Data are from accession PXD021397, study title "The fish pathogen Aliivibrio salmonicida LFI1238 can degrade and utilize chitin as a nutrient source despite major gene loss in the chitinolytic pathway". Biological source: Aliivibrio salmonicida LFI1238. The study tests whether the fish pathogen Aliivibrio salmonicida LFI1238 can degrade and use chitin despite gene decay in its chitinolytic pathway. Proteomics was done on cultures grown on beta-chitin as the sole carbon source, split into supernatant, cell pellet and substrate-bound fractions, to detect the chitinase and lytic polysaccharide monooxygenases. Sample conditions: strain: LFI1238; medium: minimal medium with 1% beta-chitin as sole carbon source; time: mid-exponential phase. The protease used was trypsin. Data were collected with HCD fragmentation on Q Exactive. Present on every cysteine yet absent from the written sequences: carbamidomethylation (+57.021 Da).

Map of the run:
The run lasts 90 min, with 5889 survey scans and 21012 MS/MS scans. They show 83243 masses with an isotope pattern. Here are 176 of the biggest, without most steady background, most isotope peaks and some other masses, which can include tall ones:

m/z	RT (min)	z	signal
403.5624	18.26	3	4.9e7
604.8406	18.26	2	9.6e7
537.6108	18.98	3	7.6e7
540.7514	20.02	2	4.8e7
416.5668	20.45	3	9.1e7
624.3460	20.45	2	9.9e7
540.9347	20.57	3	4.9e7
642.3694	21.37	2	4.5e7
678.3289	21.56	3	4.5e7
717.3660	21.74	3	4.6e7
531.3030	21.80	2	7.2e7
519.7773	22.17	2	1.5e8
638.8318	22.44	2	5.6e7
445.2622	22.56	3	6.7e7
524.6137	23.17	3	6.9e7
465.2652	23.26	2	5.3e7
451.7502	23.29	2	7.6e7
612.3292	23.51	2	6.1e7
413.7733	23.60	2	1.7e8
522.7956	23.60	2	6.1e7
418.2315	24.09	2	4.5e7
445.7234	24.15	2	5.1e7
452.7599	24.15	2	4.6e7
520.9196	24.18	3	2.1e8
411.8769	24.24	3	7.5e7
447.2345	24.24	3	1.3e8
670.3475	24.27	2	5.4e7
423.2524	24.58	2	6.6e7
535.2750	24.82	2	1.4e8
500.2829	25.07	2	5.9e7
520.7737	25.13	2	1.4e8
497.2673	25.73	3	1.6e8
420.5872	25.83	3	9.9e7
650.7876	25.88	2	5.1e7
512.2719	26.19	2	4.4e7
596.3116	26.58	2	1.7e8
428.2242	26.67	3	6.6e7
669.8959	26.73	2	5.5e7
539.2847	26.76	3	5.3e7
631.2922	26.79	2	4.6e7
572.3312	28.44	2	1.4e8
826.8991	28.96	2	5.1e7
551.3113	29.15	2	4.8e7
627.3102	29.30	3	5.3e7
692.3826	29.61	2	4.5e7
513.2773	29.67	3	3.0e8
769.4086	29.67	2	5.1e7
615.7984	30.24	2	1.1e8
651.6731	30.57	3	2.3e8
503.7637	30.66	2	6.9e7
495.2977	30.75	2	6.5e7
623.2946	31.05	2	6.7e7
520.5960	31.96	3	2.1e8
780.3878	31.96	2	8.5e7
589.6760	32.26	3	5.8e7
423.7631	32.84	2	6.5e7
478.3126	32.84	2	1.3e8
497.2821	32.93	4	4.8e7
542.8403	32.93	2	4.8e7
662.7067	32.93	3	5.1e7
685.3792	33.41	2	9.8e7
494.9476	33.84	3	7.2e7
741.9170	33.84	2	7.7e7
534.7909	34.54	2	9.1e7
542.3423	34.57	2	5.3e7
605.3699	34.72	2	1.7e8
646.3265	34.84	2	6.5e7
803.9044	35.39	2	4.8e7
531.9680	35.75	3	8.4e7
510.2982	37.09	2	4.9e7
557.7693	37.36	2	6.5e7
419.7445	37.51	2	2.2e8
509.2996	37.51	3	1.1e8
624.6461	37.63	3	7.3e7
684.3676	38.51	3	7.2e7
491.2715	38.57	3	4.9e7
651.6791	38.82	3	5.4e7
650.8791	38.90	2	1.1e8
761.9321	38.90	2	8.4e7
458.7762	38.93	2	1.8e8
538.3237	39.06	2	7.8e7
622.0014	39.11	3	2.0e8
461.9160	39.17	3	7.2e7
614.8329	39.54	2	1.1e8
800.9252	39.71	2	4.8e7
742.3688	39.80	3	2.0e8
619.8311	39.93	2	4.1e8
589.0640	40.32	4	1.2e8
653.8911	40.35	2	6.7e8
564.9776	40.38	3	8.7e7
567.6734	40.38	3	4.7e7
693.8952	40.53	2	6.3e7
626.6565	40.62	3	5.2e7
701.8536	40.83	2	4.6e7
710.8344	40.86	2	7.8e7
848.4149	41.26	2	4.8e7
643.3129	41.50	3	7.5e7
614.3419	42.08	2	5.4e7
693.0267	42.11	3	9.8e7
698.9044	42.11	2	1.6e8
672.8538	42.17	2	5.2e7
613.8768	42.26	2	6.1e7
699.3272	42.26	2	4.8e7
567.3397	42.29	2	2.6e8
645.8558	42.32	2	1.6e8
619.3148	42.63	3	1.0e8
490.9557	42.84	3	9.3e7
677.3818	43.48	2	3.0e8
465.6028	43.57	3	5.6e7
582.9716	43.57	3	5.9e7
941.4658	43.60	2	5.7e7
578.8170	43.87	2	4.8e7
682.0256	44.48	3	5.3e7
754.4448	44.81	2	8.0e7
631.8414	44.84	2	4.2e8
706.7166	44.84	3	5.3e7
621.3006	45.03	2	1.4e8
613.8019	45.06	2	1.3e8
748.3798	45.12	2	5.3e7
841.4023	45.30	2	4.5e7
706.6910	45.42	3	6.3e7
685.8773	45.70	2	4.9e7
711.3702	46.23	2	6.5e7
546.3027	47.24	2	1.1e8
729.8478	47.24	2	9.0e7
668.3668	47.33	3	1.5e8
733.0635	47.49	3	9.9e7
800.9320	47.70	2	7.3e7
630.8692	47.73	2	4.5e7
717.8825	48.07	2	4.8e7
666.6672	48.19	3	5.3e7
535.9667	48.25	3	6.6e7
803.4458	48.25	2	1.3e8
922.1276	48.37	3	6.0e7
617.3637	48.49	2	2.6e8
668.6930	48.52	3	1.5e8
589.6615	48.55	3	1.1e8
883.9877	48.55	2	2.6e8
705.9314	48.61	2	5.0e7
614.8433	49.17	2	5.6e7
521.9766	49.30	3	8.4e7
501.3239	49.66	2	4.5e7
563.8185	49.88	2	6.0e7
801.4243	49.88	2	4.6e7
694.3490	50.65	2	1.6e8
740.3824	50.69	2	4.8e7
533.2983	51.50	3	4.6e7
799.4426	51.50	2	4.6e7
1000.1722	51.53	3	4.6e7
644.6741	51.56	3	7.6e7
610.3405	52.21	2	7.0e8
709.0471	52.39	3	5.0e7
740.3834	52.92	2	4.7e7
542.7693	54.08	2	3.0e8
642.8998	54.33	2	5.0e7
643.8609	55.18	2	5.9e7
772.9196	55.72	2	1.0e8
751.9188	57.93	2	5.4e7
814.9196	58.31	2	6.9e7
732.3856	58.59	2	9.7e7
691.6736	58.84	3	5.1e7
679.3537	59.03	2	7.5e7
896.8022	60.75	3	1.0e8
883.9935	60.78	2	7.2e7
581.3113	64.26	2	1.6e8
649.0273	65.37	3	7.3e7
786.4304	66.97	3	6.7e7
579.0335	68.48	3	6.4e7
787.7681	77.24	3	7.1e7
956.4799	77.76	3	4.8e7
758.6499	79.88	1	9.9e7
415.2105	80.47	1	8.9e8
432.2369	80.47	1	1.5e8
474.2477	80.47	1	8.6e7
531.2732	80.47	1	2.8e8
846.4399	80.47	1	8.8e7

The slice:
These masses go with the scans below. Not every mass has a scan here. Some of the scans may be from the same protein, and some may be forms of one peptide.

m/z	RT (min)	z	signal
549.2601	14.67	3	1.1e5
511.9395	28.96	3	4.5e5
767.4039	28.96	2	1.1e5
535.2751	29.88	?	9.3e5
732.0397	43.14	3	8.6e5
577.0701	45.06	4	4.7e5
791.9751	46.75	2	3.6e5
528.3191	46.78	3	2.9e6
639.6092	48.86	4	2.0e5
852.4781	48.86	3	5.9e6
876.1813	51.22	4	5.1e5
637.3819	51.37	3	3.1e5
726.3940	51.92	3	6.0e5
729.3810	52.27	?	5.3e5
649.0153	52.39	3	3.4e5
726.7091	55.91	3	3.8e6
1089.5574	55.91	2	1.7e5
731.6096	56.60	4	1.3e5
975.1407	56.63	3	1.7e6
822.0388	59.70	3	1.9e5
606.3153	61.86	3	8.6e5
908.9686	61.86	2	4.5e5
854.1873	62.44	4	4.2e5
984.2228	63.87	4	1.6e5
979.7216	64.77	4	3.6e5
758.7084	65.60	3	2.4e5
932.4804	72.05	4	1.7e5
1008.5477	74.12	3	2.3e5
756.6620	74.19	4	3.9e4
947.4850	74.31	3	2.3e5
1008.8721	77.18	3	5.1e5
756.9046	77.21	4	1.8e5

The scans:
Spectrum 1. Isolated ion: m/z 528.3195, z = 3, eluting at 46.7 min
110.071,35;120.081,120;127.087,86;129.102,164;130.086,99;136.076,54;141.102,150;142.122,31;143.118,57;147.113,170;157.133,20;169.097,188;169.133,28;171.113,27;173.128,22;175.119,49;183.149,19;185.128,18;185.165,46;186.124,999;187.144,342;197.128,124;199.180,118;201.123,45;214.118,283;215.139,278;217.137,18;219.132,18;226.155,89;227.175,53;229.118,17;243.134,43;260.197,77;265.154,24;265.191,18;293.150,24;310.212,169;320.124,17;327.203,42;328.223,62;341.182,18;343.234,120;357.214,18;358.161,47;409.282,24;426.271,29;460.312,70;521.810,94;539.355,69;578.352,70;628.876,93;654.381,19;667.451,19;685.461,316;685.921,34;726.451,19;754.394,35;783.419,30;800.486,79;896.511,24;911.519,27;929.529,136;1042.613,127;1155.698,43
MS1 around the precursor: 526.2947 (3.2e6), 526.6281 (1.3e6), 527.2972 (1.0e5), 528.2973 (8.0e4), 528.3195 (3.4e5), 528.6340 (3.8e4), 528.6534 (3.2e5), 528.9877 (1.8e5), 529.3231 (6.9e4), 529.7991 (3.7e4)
ID: NVITLLEDPKSILK
Estimated probability: 99%
Also possible: none close
Peaks accounted for:
y1 147.113
y2 260.197
y3²⁺ 187.144
y4 460.312
y6 685.461
y6²⁺ 343.234
y7 800.486
y8 929.529
y9 1042.613
y9²⁺ 521.810
y10 1155.698
y10²⁺ 578.352
y11²⁺ 628.876
b2 214.118
b3 327.203
y1-H2O 129.102
y1-NH3 130.086
y6-H2O 667.451
y8-H2O 911.519
a2 186.124
internal-SI-CO 173.128
internal-IT-H2O 197.128
internal-LL-CO 199.180
internal-SI 201.123
internal-IT 215.139
internal-PK 226.155
internal-LL 227.175
internal-LE 243.134
internal-ITL-H2O 310.212
internal-ITL 328.223
internal-DPK 341.182
internal-LED 358.161
internal-PKSI 426.271
internal-PKSIL 539.355

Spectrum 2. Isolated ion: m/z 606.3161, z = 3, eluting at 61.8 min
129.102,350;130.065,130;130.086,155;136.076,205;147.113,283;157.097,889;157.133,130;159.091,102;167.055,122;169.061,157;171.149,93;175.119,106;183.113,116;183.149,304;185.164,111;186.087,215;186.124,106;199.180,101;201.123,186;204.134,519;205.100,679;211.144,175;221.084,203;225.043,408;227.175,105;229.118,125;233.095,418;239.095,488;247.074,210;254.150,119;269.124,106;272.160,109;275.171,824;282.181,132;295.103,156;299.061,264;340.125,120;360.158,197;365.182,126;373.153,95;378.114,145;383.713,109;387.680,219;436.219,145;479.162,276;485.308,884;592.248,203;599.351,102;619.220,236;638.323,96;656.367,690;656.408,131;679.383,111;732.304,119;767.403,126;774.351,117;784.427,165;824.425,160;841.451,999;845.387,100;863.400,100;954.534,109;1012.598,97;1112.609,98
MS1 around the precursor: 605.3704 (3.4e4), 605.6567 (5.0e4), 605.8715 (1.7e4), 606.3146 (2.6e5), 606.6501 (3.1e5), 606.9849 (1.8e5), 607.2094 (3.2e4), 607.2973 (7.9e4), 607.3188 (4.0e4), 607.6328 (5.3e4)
ID: TMMDILSALGQGNPIAGK
Estimated probability: 99%
Also possible: none close
Peaks accounted for:
y1 147.113
y2 204.134
y3 275.171
y5 485.308
y6 599.351
y7 656.367
y8 784.427
y9 841.451
y10 954.534
y12 1112.609
b2 233.095
b4 479.162
b5 592.248
b8 863.400
y1-H2O 129.102
y1-NH3 130.086
y2-H2O 186.124
y8-NH3 767.403
y9-NH3 824.425
b7-H2O 774.351
b8-H2O 845.387
a2 205.100
internal-LS-H2O 183.113
internal-PI-CO 183.149
internal-GQ 186.087
internal-IL-CO 199.180
internal-LS 201.123
internal-PI 211.144
internal-IL 227.175
internal-DI 229.118
internal-MD 247.074
internal-LSA-H2O 254.150
internal-GNP 269.124
internal-LSA 272.160
internal-PIA 282.181
internal-MDI 360.158
internal-MMD 378.114

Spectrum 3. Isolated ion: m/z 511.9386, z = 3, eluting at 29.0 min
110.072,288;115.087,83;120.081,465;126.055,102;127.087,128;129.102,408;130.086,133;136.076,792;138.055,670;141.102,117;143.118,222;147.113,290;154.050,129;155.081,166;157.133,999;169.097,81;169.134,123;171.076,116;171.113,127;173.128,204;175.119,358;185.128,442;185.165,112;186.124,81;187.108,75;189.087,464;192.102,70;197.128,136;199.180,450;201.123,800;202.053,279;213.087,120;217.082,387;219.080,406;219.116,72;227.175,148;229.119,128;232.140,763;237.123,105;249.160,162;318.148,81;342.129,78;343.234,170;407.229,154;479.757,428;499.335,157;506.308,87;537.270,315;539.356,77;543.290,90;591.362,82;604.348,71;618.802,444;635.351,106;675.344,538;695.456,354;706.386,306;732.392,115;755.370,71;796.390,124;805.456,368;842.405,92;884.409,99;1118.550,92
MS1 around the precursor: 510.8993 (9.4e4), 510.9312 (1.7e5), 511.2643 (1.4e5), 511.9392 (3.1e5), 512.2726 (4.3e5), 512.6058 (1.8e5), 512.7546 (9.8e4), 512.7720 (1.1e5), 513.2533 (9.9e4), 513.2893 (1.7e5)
ID: AIIYDVENLRDGR
Estimated probability: 99%
Also possible: none close
Peaks accounted for:
y1 175.119
y2 232.140
y8²⁺ 479.757
y9²⁺ 537.270
y10²⁺ 618.802
y11²⁺ 675.344
b2 185.128
y7-NH3 842.405
a2 157.133
Y immonium 136.076
Probably co-isolated: AM(+15.99)VAEFLAR, charge 2, m/z 512.27; its peaks: b2 219.080, b3 318.148, y4 506.308, y5 635.351, y6 706.386, y7 805.456

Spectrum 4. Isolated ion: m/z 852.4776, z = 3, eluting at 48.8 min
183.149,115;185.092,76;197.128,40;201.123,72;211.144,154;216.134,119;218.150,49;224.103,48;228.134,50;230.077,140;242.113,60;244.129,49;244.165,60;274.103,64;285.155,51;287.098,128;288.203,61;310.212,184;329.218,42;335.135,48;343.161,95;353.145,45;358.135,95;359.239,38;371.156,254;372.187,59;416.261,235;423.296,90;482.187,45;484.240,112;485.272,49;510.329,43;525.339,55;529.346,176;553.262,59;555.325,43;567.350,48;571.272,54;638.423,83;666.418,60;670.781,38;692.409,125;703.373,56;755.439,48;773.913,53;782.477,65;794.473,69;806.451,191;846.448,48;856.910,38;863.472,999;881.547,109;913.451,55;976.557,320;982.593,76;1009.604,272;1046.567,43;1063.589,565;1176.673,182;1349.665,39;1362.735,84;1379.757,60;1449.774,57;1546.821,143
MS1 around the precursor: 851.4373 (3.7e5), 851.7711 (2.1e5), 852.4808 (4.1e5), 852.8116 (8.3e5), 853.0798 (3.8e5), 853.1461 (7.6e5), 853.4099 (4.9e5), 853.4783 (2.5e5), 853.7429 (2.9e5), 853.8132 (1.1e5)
ID: SKPIVLSGVQPSGELSIGNYLGALR
Estimated probability: 99%
Also possible: none close
Peaks accounted for:
y2 288.203
y3 359.239
y4 416.261
y5 529.346
y6 692.409
y7 806.451
y8 863.472
y9 976.557
y10 1063.589
y11 1176.673
y13 1362.735
y14 1449.774
y15 1546.821
y15²⁺ 773.913
b2 216.134
b5 525.339
b6 638.423
b8 782.477
b9 881.547
b10 1009.604
b14 1379.757
y8-NH3 846.448
y10-NH3 1046.567
internal-PI-CO 183.149
internal-PS 185.092
internal-LS 201.123
internal-PI 211.144
internal-PSG-H2O 224.103
internal-VQ 228.134
internal-PSG 242.113
internal-SGV 244.129
internal-SGE 274.103
internal-GVQ 285.155
internal-PIV 310.212
internal-GNY 335.135
internal-PSGE 371.156
internal-SGVQ 372.187
internal-PIVL 423.296
internal-PSGEL 484.240
internal-PIVLS 510.329
internal-PIVLSG 567.350
internal-PSGELS 571.272

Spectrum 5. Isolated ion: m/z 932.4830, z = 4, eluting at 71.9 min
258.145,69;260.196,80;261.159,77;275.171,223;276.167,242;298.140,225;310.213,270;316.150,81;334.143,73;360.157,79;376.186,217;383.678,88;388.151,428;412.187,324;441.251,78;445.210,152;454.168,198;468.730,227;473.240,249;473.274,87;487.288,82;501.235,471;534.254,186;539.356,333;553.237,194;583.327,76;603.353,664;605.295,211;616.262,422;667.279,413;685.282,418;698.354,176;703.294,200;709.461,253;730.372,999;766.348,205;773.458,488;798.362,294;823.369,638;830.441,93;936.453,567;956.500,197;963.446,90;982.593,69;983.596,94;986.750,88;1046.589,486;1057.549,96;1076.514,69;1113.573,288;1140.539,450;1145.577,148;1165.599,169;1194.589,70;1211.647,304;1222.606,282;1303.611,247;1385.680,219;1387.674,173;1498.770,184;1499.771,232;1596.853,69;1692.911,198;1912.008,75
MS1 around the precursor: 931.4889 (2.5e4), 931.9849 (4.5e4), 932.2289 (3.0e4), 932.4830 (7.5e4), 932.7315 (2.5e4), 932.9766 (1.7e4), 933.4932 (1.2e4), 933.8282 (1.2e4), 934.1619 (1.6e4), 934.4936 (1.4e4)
ID: HSNDVNVGLFGYPVLMAADILLYGAHQVPVGSDQK picked at isotope +2
Estimated probability: 90%
Also possible: none close
Peaks accounted for:
y2 275.171
y5 534.254
y7 730.372
y11 1165.599
y12 1222.606
y13 1385.680
y14 1498.770
y21²⁺ 1113.573
y23²⁺ 1211.647
b4 454.168
b5 553.237
b6 667.279
b6²⁺ 334.143
b7 766.348
b7²⁺ 383.678
b8 823.369
b8²⁺ 412.187
b9 936.453
b9²⁺ 468.730
b11 1140.539
b12 1303.611
y2-NH3 258.145
internal-LF 261.159
internal-PVL 310.213
internal-PVLM 441.251
internal-YPVL 473.274
internal-PVLMAA 583.327
y14 13C 1499.771

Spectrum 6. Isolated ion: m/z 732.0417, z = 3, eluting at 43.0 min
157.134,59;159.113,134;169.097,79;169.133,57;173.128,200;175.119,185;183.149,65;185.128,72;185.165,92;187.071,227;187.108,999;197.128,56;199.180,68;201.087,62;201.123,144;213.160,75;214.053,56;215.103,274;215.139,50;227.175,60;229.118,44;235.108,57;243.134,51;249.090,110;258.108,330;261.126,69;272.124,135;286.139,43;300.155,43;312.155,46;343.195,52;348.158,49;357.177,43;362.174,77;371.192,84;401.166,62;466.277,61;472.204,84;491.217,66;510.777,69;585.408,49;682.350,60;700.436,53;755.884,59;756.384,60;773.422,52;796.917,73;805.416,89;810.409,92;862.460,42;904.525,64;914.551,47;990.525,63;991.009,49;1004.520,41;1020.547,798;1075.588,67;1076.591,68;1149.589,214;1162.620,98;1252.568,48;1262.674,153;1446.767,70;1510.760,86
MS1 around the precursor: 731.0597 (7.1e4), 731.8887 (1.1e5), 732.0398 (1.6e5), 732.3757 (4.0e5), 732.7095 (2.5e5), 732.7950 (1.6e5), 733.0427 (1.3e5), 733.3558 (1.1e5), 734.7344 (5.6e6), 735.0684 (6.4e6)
ID: DVGEAIVTM(+15.99)LEPIQSEYKR
Estimated probability: 99%
Also possible: none close
Peaks accounted for:
y1 175.119
y3 466.277
y5 682.350
y6 810.409
y8 1020.547
y8²⁺ 510.777
y9 1149.589
y10 1262.674
y12 1510.760
y12²⁺ 755.884
y13²⁺ 805.416
b2 215.103
b3 272.124
b4 401.166
b5 472.204
y12-CH4SO 1446.767
y13-CH4SO²⁺ 773.422
a2 187.108
internal-AI-CO 157.134
internal-VT-CO 173.128
internal-AI 185.128
internal-IV-CO 185.165
internal-EA 201.087
internal-VT 201.123
internal-IV 213.160
internal-LE-CO 215.139
internal-LE 243.134
internal-TM(+15.99) 249.090
internal-GEA 258.108
internal-M(+15.99)L 261.126
internal-VGE 286.139
internal-VTM(+15.99) 348.158
internal-VGEA 357.177
internal-TM(+15.99)L 362.174
internal-GEAI 371.192
internal-TM(+15.99)LE 491.217
y12²⁺ 13C 756.384
Probably co-isolated: ADISGNGFDIVVVR, charge 2, m/z 731.39; its peaks: b2 187.071, b3 300.155, y5 585.408, y6 700.436, y8 904.525, y10 1075.588, y11 1162.620

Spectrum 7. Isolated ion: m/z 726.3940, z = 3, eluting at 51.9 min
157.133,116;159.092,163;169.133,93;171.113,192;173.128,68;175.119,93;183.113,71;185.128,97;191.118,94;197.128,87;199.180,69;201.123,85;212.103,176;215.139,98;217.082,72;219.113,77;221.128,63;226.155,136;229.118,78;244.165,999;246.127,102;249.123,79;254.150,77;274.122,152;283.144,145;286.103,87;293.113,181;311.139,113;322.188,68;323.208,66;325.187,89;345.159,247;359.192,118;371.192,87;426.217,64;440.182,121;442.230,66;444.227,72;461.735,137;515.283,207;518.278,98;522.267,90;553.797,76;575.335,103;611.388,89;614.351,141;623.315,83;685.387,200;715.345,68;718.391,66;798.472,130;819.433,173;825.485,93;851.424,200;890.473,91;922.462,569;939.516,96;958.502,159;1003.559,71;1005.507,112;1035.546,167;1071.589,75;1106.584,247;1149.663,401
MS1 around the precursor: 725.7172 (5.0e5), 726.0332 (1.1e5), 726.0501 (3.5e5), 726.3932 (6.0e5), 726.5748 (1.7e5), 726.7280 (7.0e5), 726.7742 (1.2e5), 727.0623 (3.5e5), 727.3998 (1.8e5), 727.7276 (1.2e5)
ID: ALHEATLDALAICLAVGVDPK
Estimated probability: 99%
Also possible: none close
Peaks accounted for:
y2 244.165
y3 359.192
y5 515.283
y6 614.351
y7 685.387
y8 798.472
y9 958.502
y10 1071.589
b2 185.128
b3 322.188
b5 522.267
b6 623.315
b8 851.424
b8²⁺ 426.217
b9 922.462
b9²⁺ 461.735
b10 1035.546
b10²⁺ 518.278
b11 1106.584
b11²⁺ 553.797
y2-H2O 226.155
b7-H2O 718.391
a2 157.133
internal-AV 171.113
internal-TL-H2O 197.128
internal-LD-CO 201.123
internal-TL 215.139
internal-LD 229.118
internal-IC-CO 246.127
internal-IC 274.122
internal-AIC 345.159
internal-DALA 371.192
internal-CLAV 444.227

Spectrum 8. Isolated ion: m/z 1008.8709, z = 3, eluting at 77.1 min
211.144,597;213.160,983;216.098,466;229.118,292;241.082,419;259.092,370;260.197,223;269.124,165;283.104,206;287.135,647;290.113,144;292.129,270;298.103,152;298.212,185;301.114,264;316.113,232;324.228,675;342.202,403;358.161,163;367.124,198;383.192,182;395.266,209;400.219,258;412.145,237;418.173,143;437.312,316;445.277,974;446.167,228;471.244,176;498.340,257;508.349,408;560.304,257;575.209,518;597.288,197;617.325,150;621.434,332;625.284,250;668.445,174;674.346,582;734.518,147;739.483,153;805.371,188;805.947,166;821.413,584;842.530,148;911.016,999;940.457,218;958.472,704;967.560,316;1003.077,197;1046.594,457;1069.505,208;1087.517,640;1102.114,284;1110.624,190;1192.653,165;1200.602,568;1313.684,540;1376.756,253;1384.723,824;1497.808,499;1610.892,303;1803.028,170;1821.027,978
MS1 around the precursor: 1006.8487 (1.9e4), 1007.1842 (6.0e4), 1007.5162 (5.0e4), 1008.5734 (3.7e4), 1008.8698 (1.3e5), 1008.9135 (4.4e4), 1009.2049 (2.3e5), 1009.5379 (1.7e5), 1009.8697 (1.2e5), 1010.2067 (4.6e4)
ID: LVEEGNYQSALPILLALLEHFGGN(+0.98)GQIK
Estimated probability: 98%
Also possible: none close
Peaks accounted for:
y2 260.197
y4 445.277
y5 560.304
y6 617.325
y7 674.346
y8 821.413
y9 958.472
y10 1087.517
y11 1200.602
y12 1313.684
y13 1384.723
y14 1497.808
y15 1610.892
y15²⁺ 805.947
y17 1821.027
y17²⁺ 911.016
y18²⁺ 967.560
y19²⁺ 1003.077
y20²⁺ 1046.594
y21²⁺ 1110.624
b2 213.160
b3 342.202
b4 471.244
b7 805.371
y10-H2O 1069.505
y17-H2O 1803.028
y21-NH3²⁺ 1102.114
b6-NH3 625.284
internal-LP 211.144
internal-QS 216.098
internal-VE 229.118
internal-EE-H2O 241.082
internal-EE 259.092
internal-QSA-H2O 269.124
internal-EGN-H2O 283.104
internal-QSA 287.135
internal-YQ 292.129
internal-EEG-H2O 298.103
internal-LLA 298.212
internal-EGN 301.114
internal-EEG 316.113
internal-LPI 324.228
internal-VEE 358.161
internal-ALPI 395.266
internal-QSAL 400.219
internal-LPIL 437.312
internal-PILLA 508.349
internal-PILLAL 621.434

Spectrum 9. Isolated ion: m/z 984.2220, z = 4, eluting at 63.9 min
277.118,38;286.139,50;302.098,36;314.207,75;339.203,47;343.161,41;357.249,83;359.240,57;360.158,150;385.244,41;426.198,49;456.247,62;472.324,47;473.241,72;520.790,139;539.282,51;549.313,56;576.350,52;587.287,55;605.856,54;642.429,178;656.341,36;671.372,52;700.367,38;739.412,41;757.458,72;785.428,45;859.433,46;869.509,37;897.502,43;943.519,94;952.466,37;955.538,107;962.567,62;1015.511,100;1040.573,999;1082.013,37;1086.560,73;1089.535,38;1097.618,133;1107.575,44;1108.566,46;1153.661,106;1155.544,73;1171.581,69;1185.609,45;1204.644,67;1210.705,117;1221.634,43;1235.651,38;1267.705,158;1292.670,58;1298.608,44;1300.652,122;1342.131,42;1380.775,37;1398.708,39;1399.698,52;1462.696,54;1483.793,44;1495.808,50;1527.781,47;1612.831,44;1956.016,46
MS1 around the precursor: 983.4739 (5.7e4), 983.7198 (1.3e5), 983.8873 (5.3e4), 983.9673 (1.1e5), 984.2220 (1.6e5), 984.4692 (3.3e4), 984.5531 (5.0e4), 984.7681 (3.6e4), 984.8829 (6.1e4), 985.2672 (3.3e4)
ID: AGISNLMGLYSAASGQTFEEIEAQYQGVEM(+15.99)YGPFKK picked at isotope +3
Estimated probability: 50%
Also possible: another sequence or form (confidence 50%)
Peaks accounted for:
y5 576.350
y6 739.412
y10 1171.581
y12 1462.696
y16²⁺ 952.466
y10-CH4SO 1107.575
y12-CH4SO 1398.708
b5-NH3 426.198
b6-NH3 539.282
b11-H2O 1089.535

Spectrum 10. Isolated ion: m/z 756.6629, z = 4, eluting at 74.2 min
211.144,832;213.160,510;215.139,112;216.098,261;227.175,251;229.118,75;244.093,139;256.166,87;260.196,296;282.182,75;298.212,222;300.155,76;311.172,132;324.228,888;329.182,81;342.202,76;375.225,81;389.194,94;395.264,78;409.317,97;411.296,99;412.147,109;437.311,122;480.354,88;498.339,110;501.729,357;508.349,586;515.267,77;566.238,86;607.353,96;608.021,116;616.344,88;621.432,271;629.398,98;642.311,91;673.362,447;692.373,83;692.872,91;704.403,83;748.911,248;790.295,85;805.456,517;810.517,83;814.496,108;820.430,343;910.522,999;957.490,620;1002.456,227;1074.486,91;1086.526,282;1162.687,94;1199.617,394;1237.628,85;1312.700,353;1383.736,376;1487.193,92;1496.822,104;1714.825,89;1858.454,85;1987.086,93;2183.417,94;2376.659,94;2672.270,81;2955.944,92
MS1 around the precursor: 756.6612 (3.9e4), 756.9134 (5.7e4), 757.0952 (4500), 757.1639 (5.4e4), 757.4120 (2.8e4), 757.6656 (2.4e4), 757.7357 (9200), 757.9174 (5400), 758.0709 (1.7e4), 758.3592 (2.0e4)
Relative to scan 8, the neutral mass is about 0.97 Da lighter. Shared peaks include scan 8's b2, b3 and y2. Shifted by that mass: that scan's y6 to 616.344, y7 to 673.362, y8 to 820.430, y9 to 957.490, y10 to 1086.526.
ID: LVEEGNYQSALPILLALLEHFGGNGQIK
Estimated probability: 99%
Also possible: none close
Peaks accounted for:
y2 260.196
y6 616.344
y7 673.362
y8 820.430
y9 957.490
y10 1086.526
y11 1199.617
y12 1312.700
y13 1383.736
y13²⁺ 692.373
y14 1496.822
y14²⁺ 748.911
y15²⁺ 805.456
y17²⁺ 910.522
y17³⁺ 607.353
b2 213.160
b3 342.202
b6 642.311
b9-H2O 1002.456
internal-LP 211.144
internal-QS 216.098
internal-IL 227.175
internal-VE 229.118
internal-ALP 282.182
internal-LLA 298.212
internal-LPI 324.228
internal-ALPI 395.264
internal-ILLA 411.296
internal-LPIL 437.311
internal-PILLA 508.349
internal-PILLAL 621.432
y13²⁺ 13C 692.872

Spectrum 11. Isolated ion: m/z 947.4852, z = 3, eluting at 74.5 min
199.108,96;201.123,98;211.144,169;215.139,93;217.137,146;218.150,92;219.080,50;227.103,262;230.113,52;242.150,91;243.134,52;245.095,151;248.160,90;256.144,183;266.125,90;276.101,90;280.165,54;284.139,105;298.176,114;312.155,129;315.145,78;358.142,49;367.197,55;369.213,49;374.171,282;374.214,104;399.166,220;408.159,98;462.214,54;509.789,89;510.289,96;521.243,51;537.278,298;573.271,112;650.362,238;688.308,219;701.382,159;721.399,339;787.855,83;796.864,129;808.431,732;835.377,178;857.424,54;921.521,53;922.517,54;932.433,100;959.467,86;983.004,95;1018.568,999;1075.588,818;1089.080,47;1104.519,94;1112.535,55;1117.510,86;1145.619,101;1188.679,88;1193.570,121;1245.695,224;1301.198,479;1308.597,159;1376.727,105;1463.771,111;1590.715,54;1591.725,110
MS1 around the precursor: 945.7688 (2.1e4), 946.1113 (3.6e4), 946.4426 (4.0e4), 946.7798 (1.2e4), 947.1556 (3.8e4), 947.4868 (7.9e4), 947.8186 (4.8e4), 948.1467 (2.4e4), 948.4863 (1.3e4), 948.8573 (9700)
ID: none found

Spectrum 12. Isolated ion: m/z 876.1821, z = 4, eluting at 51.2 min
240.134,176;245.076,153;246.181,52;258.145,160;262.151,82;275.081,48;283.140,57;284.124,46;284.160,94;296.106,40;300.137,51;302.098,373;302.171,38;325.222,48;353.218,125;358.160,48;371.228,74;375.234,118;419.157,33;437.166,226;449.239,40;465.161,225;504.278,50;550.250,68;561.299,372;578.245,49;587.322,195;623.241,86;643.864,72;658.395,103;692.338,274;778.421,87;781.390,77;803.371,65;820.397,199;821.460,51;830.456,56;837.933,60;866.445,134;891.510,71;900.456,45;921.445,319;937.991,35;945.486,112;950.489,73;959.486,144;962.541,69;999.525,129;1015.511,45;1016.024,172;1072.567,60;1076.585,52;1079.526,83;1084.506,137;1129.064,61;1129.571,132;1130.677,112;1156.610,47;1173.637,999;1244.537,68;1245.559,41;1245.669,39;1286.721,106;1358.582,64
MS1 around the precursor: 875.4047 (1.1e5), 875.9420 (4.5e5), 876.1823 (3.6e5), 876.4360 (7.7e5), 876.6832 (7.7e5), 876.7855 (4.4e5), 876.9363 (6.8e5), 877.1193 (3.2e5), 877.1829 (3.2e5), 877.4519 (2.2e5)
ID: STLFVQSHVPEHAQLGWLLNCYTQMGELSR
Estimated probability: 99%
Also possible: none close
Peaks accounted for:
y2 262.151
y3 375.234
y4 504.278
y5 561.299
y6 692.338
y7 820.397
y8 921.445
y9 1084.506
y10 1244.537
y11 1358.582
b3 302.171
b4 449.239
b8 900.456
b9 999.525
b14²⁺ 781.390
b15²⁺ 837.933
b16²⁺ 866.445
b17²⁺ 959.486
b18²⁺ 1016.024
b19²⁺ 1072.567
y7-NH3 803.371
b3-H2O 284.160

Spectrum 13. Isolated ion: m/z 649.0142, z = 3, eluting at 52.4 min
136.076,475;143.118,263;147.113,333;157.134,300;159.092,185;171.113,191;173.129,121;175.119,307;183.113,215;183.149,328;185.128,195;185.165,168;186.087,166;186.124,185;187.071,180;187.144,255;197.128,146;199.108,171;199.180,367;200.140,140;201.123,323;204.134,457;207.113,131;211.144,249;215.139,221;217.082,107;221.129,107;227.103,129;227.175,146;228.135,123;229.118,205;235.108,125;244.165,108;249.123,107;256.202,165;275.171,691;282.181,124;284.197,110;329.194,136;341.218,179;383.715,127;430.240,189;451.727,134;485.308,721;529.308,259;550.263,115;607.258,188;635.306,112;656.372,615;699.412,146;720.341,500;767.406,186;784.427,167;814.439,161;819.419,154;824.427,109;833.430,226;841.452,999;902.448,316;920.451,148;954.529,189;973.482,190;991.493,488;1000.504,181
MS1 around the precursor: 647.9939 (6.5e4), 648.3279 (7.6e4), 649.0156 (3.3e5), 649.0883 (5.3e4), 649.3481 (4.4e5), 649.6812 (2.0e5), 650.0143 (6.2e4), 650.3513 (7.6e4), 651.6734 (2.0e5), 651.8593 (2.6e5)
Compared with scan 2, this peptide measures about 128.09 Da heavier. Shared peaks include that scan's y1, y2, y3, y5, y7, y8, y9 and y10. Shifted by that mass: scan 2's b4 to 607.258 (b5 here), b5 to 720.341 (b6 here), b8 to 991.493 (b9 here).
ID: KTMMDILSALGQGNPIAGK
Estimated probability: 99%
Also possible: none close
Peaks accounted for:
y1 147.113
y2 204.134
y3 275.171
y5 485.308
y7 656.372
y8 784.427
y9 841.452
y10 954.529
b5 607.258
b6 720.341
b7 833.430
b8 920.451
b9 991.493
y2-H2O 186.124
y8-NH3 767.406
y9-NH3 824.427
b8-H2O 902.448
b8-H2O²⁺ 451.727
b9-H2O 973.482
internal-LG-CO 143.118
internal-AL-CO 157.134
internal-LG 171.113
internal-LS-CO 173.129
internal-LS-H2O 183.113
internal-PI-CO 183.149
internal-AL 185.128
internal-GQ 186.087
internal-IL-CO 199.180
internal-LS 201.123
internal-PI 211.144
internal-IL 227.175
internal-DI 229.118
internal-PIA 282.181

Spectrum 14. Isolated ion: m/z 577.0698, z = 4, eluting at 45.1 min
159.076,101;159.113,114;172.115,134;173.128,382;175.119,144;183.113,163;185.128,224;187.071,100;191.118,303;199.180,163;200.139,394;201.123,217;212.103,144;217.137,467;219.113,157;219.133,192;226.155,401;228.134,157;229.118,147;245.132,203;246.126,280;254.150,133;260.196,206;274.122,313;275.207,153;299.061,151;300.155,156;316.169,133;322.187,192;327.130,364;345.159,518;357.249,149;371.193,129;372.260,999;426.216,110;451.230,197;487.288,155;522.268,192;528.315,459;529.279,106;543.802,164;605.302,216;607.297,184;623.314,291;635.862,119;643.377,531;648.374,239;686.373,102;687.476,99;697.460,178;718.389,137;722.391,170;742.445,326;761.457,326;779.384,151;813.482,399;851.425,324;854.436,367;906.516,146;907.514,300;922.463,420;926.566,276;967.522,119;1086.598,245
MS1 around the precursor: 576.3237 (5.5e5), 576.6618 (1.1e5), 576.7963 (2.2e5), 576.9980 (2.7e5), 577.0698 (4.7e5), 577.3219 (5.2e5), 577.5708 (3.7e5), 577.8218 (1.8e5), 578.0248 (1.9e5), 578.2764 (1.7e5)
Against scan 7, the neutral mass is about 128.09 Da heavier. Shared peaks include that scan's b2, b3, b5, b6, b8, b8²⁺ and b9. Shifted by that mass: scan 7's y2 to 372.260 (y3 here), y3 to 487.288 (y4 here), y5 to 643.377 (y6 here), y6 to 742.445 (y7 here), y7 to 813.482 (y8 here).
ID: ALHEATLDALAICLAVGVDPKK
Estimated probability: 99%
Also possible: none close
Peaks accounted for:
y2 275.207
y3 372.260
y4 487.288
y6 643.377
y7 742.445
y8 813.482
y9 926.566
y10 1086.598
y10²⁺ 543.802
y12²⁺ 635.862
b2 185.128
b3 322.187
b4 451.230
b5 522.268
b6 623.314
b8 851.425
b8²⁺ 426.216
b9 922.463
b6-H2O 605.302
b7-H2O 718.389
internal-AVG 228.134
internal-LDA 300.155
internal-AIC 345.159
internal-DALA 371.193

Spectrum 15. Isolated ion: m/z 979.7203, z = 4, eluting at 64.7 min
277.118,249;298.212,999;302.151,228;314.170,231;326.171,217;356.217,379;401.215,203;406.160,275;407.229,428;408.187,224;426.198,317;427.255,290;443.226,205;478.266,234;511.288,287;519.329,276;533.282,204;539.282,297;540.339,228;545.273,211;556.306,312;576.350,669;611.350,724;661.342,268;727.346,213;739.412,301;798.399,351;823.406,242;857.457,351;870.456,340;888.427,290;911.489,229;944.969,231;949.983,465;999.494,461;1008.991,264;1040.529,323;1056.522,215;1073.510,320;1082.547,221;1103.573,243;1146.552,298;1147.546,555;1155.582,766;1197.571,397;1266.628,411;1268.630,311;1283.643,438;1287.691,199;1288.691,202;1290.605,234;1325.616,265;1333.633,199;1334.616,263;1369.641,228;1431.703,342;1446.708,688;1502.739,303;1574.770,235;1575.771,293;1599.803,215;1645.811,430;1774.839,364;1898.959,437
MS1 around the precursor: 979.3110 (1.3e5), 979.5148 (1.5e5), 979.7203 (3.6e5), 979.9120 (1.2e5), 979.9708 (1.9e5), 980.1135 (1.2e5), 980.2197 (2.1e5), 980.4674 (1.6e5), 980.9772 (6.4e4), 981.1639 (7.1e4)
ID: AGISNLMGLYSAASGQTFEEIEAQYQGVEMYGPFKK picked at isotope +1
Estimated probability: 85%
Also possible: AGISNLMGLYSAASGQ(+0.98)TFEEIEAQYQGVEMYGPFKK (confidence 10%)
Peaks accounted for under the best match:
y4 519.329
y5 576.350
y6 739.412
y7 870.456
y8 999.494
y10 1155.582
y11 1283.643
y12 1446.708
y13 1574.770
y14 1645.811
y14²⁺ 823.406
y15 1774.839
y17²⁺ 1008.991
y18²⁺ 1073.510
y20²⁺ 1197.571
y23²⁺ 1333.633
b5 443.226
b6 556.306
b9 857.457
y11-NH3 1266.628
b5-NH3 426.198
b6-NH3 539.282
b8-NH3 727.346
internal-FE 277.118
internal-LMG 302.151
internal-IEA 314.170
internal-FEE 406.160
y13 13C 1575.771

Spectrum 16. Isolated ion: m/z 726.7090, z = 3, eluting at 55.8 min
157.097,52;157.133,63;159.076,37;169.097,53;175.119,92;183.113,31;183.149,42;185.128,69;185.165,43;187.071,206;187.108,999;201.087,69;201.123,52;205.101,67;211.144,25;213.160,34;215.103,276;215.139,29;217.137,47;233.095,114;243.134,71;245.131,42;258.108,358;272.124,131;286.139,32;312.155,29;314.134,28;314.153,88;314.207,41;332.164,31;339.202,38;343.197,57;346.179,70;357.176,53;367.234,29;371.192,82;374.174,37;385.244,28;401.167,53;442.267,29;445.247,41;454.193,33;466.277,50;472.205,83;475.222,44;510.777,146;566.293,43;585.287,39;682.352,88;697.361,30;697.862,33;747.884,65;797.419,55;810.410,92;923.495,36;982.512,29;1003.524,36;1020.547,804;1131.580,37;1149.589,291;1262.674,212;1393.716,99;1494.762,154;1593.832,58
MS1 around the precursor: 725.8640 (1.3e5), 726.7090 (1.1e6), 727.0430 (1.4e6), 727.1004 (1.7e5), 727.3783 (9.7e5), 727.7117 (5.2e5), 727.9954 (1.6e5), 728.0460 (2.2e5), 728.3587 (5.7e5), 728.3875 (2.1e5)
Relative to scan 6, the neutral mass is about 16.00 Da lighter. The peaks in common include that scan's y1, y3, y5, y6, y8, y8²⁺, y9 and y10. Shifted by that mass, divided by the ion's charge: scan 6's y12 to 1494.762, y12²⁺ to 747.884, y13²⁺ to 797.419.
ID: DVGEAIVTMLEPIQSEYKR
Estimated probability: 99%
Also possible: none close
Peaks accounted for:
y1 175.119
y3 466.277
y5 682.352
y6 810.410
y7 923.495
y8 1020.547
y8²⁺ 510.777
y9 1149.589
y10 1262.674
y11 1393.716
y11²⁺ 697.361
y12 1494.762
y12²⁺ 747.884
y13 1593.832
y13²⁺ 797.419
y17²⁺ 982.512
b2 215.103
b3 272.124
b4 401.167
b5 472.205
b6 585.287
y8-NH3 1003.524
y9-H2O 1131.580
y9-H2O²⁺ 566.293
b5-H2O 454.193
a2 187.108
internal-VG 157.097
internal-AI-CO 157.133
internal-GE-CO 159.076
internal-VT-H2O 183.113
internal-PI-CO 183.149
internal-AI 185.128
internal-IV-CO 185.165
internal-GE 187.071
internal-EA 201.087
internal-VT 201.123
internal-TM-CO 205.101
internal-PI 211.144
internal-IV 213.160
internal-LE-CO 215.139
internal-ML-CO 217.137
internal-TM 233.095
internal-LE 243.134
internal-ML 245.131
internal-GEA 258.108
internal-VGE 286.139
internal-VTM-H2O 314.153
internal-IVT 314.207
internal-VTM 332.164
internal-PIQ 339.202
internal-TML 346.179
internal-VGEA 357.176
internal-GEAI 371.192
internal-MLE 374.174
internal-AIVT 385.244
internal-IVTM 445.247
internal-TMLE 475.222
y11²⁺ 13C 697.862

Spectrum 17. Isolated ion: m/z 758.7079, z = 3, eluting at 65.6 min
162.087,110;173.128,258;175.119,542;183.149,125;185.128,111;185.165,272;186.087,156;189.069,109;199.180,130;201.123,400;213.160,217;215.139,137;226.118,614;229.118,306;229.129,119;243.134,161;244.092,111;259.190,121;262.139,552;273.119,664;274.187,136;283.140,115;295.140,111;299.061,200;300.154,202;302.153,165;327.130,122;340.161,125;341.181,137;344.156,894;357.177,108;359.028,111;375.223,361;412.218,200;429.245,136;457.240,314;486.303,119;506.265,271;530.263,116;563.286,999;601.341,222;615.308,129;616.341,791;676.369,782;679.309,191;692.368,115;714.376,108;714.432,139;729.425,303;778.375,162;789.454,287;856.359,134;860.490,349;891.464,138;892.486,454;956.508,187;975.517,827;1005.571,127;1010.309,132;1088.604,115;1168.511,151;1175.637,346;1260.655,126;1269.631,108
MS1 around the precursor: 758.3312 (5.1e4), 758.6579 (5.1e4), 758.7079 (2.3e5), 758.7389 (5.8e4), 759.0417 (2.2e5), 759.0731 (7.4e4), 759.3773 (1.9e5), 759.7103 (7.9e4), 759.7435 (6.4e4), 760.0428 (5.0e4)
ID: SGQAIDGMGGPQSIDAILGMLDK
Estimated probability: 99%
Also possible: none close
Peaks accounted for:
y2 262.139
y3 375.223
y4 506.265
y5 563.286
y6 676.369
y7 789.454
y8 860.490
y9 975.517
y10 1088.604
y11 1175.637
b3 273.119
b4 344.156
b5 457.240
y13-NH3²⁺ 692.368
b4-NH3 327.130
b10-H2O 856.359
b13-H2O 1168.511
a5 429.245
internal-SI-CO 173.128
internal-AI 185.128
internal-GQ 186.087
internal-GM 189.069
internal-SI 201.123
internal-PQ 226.118
internal-ID 229.118
internal-GPQ 283.140
internal-AID 300.154
internal-LGM 302.153
internal-GGPQ 340.161
internal-AIDG 357.177

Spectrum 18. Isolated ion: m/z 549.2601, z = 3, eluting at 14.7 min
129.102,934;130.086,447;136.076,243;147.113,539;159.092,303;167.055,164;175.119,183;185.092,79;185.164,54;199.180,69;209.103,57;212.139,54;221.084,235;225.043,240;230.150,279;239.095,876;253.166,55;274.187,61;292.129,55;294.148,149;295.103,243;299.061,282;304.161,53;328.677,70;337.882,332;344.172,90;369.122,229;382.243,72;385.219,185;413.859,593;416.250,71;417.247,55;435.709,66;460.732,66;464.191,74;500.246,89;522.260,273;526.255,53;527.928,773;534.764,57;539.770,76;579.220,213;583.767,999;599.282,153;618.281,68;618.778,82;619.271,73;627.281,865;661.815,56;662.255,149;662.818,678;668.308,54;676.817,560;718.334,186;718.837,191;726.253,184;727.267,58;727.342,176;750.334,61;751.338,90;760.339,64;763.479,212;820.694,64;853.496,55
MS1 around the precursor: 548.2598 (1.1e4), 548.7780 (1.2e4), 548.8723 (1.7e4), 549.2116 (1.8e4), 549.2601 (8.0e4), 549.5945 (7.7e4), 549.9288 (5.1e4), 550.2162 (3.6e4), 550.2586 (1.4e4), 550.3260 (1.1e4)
ID: IRDDRTYMDSVM(+15.99)K
Estimated probability: 99%
Also possible: none close
Peaks accounted for:
y1 147.113
y2 294.148
b3 385.219
b4 500.246
b5²⁺ 328.677
b7²⁺ 460.732
b8²⁺ 526.255
b9²⁺ 583.767
b10²⁺ 627.281
b11²⁺ 676.817
b12²⁺ 750.334
y1-H2O 129.102
y1-NH3 130.086
y2-CH4SO 230.150
y4-CH4SO 416.250
b2-NH3 253.166
b10-H2O²⁺ 618.281
b11-NH3²⁺ 668.308
precursor-CH4SO³⁺ 527.928
Y immonium 136.076
b10-H2O²⁺ 13C 618.778

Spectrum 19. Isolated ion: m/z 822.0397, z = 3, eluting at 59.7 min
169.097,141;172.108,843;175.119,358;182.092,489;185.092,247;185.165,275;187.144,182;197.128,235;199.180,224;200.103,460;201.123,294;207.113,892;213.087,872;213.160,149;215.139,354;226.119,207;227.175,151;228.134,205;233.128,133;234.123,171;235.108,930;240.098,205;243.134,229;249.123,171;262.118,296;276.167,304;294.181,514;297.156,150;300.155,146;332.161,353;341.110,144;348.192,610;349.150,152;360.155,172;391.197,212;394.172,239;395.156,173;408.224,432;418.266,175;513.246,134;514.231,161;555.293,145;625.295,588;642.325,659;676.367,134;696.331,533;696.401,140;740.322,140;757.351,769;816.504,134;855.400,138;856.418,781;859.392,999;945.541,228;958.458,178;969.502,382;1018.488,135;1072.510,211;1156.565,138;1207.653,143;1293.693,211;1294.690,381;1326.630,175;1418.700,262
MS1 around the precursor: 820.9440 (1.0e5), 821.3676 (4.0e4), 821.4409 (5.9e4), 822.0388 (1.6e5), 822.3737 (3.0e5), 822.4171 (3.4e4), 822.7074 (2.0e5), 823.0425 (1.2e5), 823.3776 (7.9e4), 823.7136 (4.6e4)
ID: unknown

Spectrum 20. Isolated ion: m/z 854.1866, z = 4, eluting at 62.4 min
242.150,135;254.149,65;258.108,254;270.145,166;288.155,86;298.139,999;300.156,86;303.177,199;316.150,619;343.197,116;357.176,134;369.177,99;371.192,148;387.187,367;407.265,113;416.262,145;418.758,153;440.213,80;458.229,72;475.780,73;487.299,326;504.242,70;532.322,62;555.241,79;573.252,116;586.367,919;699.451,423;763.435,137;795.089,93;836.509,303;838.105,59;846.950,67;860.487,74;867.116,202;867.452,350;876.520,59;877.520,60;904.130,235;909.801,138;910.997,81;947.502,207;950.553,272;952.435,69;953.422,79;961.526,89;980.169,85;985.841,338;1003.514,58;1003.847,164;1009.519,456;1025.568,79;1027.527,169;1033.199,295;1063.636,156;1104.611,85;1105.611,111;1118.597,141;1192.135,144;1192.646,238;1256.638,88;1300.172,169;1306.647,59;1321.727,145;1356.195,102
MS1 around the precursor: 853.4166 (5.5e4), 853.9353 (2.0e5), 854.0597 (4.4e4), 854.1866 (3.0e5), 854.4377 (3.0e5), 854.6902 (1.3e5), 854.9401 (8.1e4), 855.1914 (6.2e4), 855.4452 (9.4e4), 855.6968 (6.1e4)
ID: no confident match

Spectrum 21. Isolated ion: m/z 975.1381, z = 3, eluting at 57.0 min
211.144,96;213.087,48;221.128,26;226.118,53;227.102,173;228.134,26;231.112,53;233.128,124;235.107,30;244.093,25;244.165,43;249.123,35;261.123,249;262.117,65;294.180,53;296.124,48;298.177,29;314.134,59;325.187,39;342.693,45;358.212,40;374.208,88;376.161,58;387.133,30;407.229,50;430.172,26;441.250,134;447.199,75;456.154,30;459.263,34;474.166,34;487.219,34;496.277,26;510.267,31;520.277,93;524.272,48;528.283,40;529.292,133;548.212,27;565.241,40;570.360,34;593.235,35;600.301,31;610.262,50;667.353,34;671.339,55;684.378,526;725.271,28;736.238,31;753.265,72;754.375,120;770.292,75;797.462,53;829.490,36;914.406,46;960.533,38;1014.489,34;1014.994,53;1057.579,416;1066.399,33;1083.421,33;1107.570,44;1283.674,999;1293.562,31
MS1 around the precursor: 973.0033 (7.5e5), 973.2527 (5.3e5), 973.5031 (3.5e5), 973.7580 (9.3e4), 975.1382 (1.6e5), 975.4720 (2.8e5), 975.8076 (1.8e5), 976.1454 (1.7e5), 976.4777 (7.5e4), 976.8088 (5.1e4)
ID: FNNAYCPESPLFTVPEPYIPQVNAR
Estimated probability: 99%
Also possible: none close
Peaks accounted for:
y4 459.263
y6 684.378
y6²⁺ 342.693
y7 797.462
y8 960.533
y9 1057.579
y9²⁺ 529.292
y11 1283.674
b2 262.117
b3 376.161
b4 447.199
b5 610.262
b6 770.292
b9 1083.421
b11 1293.562
y6-NH3 667.353
b4-NH3 430.172
b5-NH3 593.235
b6-NH3 753.265
b9-NH3 1066.399
internal-PL 211.144
internal-FT-CO 221.128
internal-PQ 226.118
internal-PE 227.102
internal-QV 228.134
internal-FT-H2O 231.112
internal-PY-CO 233.128
internal-AY 235.107
internal-FT 249.123
internal-PY 261.123
internal-PES-H2O 296.124
internal-SPL 298.177
internal-PES 314.134
internal-PQV 325.187
internal-PLF 358.212
internal-PYI 374.208
internal-CPE 387.133
internal-CPES 474.166
internal-PEPY 487.219
internal-PQVNA 510.267
internal-PESPL 524.272
internal-PEPYI 600.301
internal-PESPLF 671.339

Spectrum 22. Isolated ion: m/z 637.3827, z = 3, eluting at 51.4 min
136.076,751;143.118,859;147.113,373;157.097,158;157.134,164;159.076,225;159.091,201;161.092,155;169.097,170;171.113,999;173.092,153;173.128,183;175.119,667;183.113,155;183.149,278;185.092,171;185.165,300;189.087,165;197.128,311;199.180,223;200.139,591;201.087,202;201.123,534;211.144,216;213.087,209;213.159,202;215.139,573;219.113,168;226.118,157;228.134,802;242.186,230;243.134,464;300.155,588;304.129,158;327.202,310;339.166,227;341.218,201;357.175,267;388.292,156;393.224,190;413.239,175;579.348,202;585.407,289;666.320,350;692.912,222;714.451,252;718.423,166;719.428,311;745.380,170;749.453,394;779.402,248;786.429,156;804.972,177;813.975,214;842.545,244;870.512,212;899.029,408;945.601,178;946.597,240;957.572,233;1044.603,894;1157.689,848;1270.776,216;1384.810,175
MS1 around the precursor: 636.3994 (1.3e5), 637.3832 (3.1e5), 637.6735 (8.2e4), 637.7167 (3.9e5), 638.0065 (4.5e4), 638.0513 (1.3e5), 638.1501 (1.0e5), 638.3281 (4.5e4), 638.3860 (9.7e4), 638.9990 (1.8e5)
ID: IGLELNIISDKEALLLR
Estimated probability: 99%
Also possible: none close
Peaks accounted for:
y1 175.119
y5 585.407
y6 714.451
y7 842.545
y8 957.572
y9 1044.603
y10 1157.689
y10²⁺ 579.348
y11 1270.776
y12 1384.810
y12²⁺ 692.912
y13²⁺ 749.453
y14²⁺ 813.975
y15²⁺ 870.512
y16²⁺ 899.029
b2 171.113
b4 413.239
y14-H2O²⁺ 804.972
a2 143.118
internal-GLE 300.155
internal-ELN-H2O 339.166
internal-LNI 341.218
internal-ELN 357.175

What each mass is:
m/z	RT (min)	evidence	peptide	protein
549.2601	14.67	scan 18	IRDDRTYMDSVM(+15.99)K	trpS
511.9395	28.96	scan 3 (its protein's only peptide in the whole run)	AIIYDVENLRDGR	tesB (rests on one peptide)
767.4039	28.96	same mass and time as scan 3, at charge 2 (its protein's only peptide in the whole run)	AIIYDVENLRDGR	tesB (rests on one peptide)
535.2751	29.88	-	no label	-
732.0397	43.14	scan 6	DVGEAIVTM(+15.99)LEPIQSEYKR	trpS
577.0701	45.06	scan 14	ALHEATLDALAICLAVGVDPKK	trpS
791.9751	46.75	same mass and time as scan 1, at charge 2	NVITLLEDPKSILK	trpS
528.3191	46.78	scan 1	NVITLLEDPKSILK	trpS
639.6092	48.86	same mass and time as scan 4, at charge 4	SKPIVLSGVQPSGELSIGNYLGALR	trpS
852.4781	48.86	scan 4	SKPIVLSGVQPSGELSIGNYLGALR	trpS
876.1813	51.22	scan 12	STLFVQSHVPEHAQLGWLLNCYTQMGELSR	trpS
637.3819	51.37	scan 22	IGLELNIISDKEALLLR	fadE
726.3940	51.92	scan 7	ALHEATLDALAICLAVGVDPK	trpS
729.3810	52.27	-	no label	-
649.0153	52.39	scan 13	KTMMDILSALGQGNPIAGK	Thioredoxin (B6EHI9)
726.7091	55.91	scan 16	DVGEAIVTMLEPIQSEYKR	trpS
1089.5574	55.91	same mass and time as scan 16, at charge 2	DVGEAIVTMLEPIQSEYKR	trpS
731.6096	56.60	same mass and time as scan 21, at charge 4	FNNAYCPESPLFTVPEPYIPQVNAR	trpS
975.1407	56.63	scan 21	FNNAYCPESPLFTVPEPYIPQVNAR	trpS
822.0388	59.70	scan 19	no label	-
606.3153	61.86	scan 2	TMMDILSALGQGNPIAGK	Thioredoxin (B6EHI9)
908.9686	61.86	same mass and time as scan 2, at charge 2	TMMDILSALGQGNPIAGK	Thioredoxin (B6EHI9)
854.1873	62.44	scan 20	no label	-
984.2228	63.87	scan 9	AGISNLMGLYSAASGQTFEEIEAQYQGVEM(+15.99)YGPFKK picked at isotope +3 (uncertain)	trpS, if the peptide is right
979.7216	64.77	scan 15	AGISNLMGLYSAASGQTFEEIEAQYQGVEMYGPFKK picked at isotope +1	trpS
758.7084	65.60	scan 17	SGQAIDGMGGPQSIDAILGMLDK	Thioredoxin (B6EHI9)
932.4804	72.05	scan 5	HSNDVNVGLFGYPVLMAADILLYGAHQVPVGSDQK picked at isotope +2	trpS
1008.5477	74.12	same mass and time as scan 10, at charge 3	LVEEGNYQSALPILLALLEHFGGNGQIK	Thioredoxin (B6EHI9)
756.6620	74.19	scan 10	LVEEGNYQSALPILLALLEHFGGNGQIK	Thioredoxin (B6EHI9)
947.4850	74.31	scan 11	no label	-
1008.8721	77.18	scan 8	LVEEGNYQSALPILLALLEHFGGN(+0.98)GQIK	Thioredoxin (B6EHI9)
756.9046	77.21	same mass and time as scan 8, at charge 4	LVEEGNYQSALPILLALLEHFGGN(+0.98)GQIK	Thioredoxin (B6EHI9)

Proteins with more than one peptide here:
- Scans 1, 4, 5, 6, 7, 12, 14, 15, 16, 18 and 21: 10 peptides of Tryptophan--tRNA ligase (trpS, B6EM49). These scans cover residues 2-26, 55-106, 117-151, 164-188, 208-221 and 244-311 of its 338 residues. Scan 9 may belong here too.
- Scans 2, 8, 10, 13 and 17: 4 peptides of Thioredoxin (VSAL_I0804, B6EHI9). These scans cover residues 86-108, 124-151 and 256-274 of its 284 residues.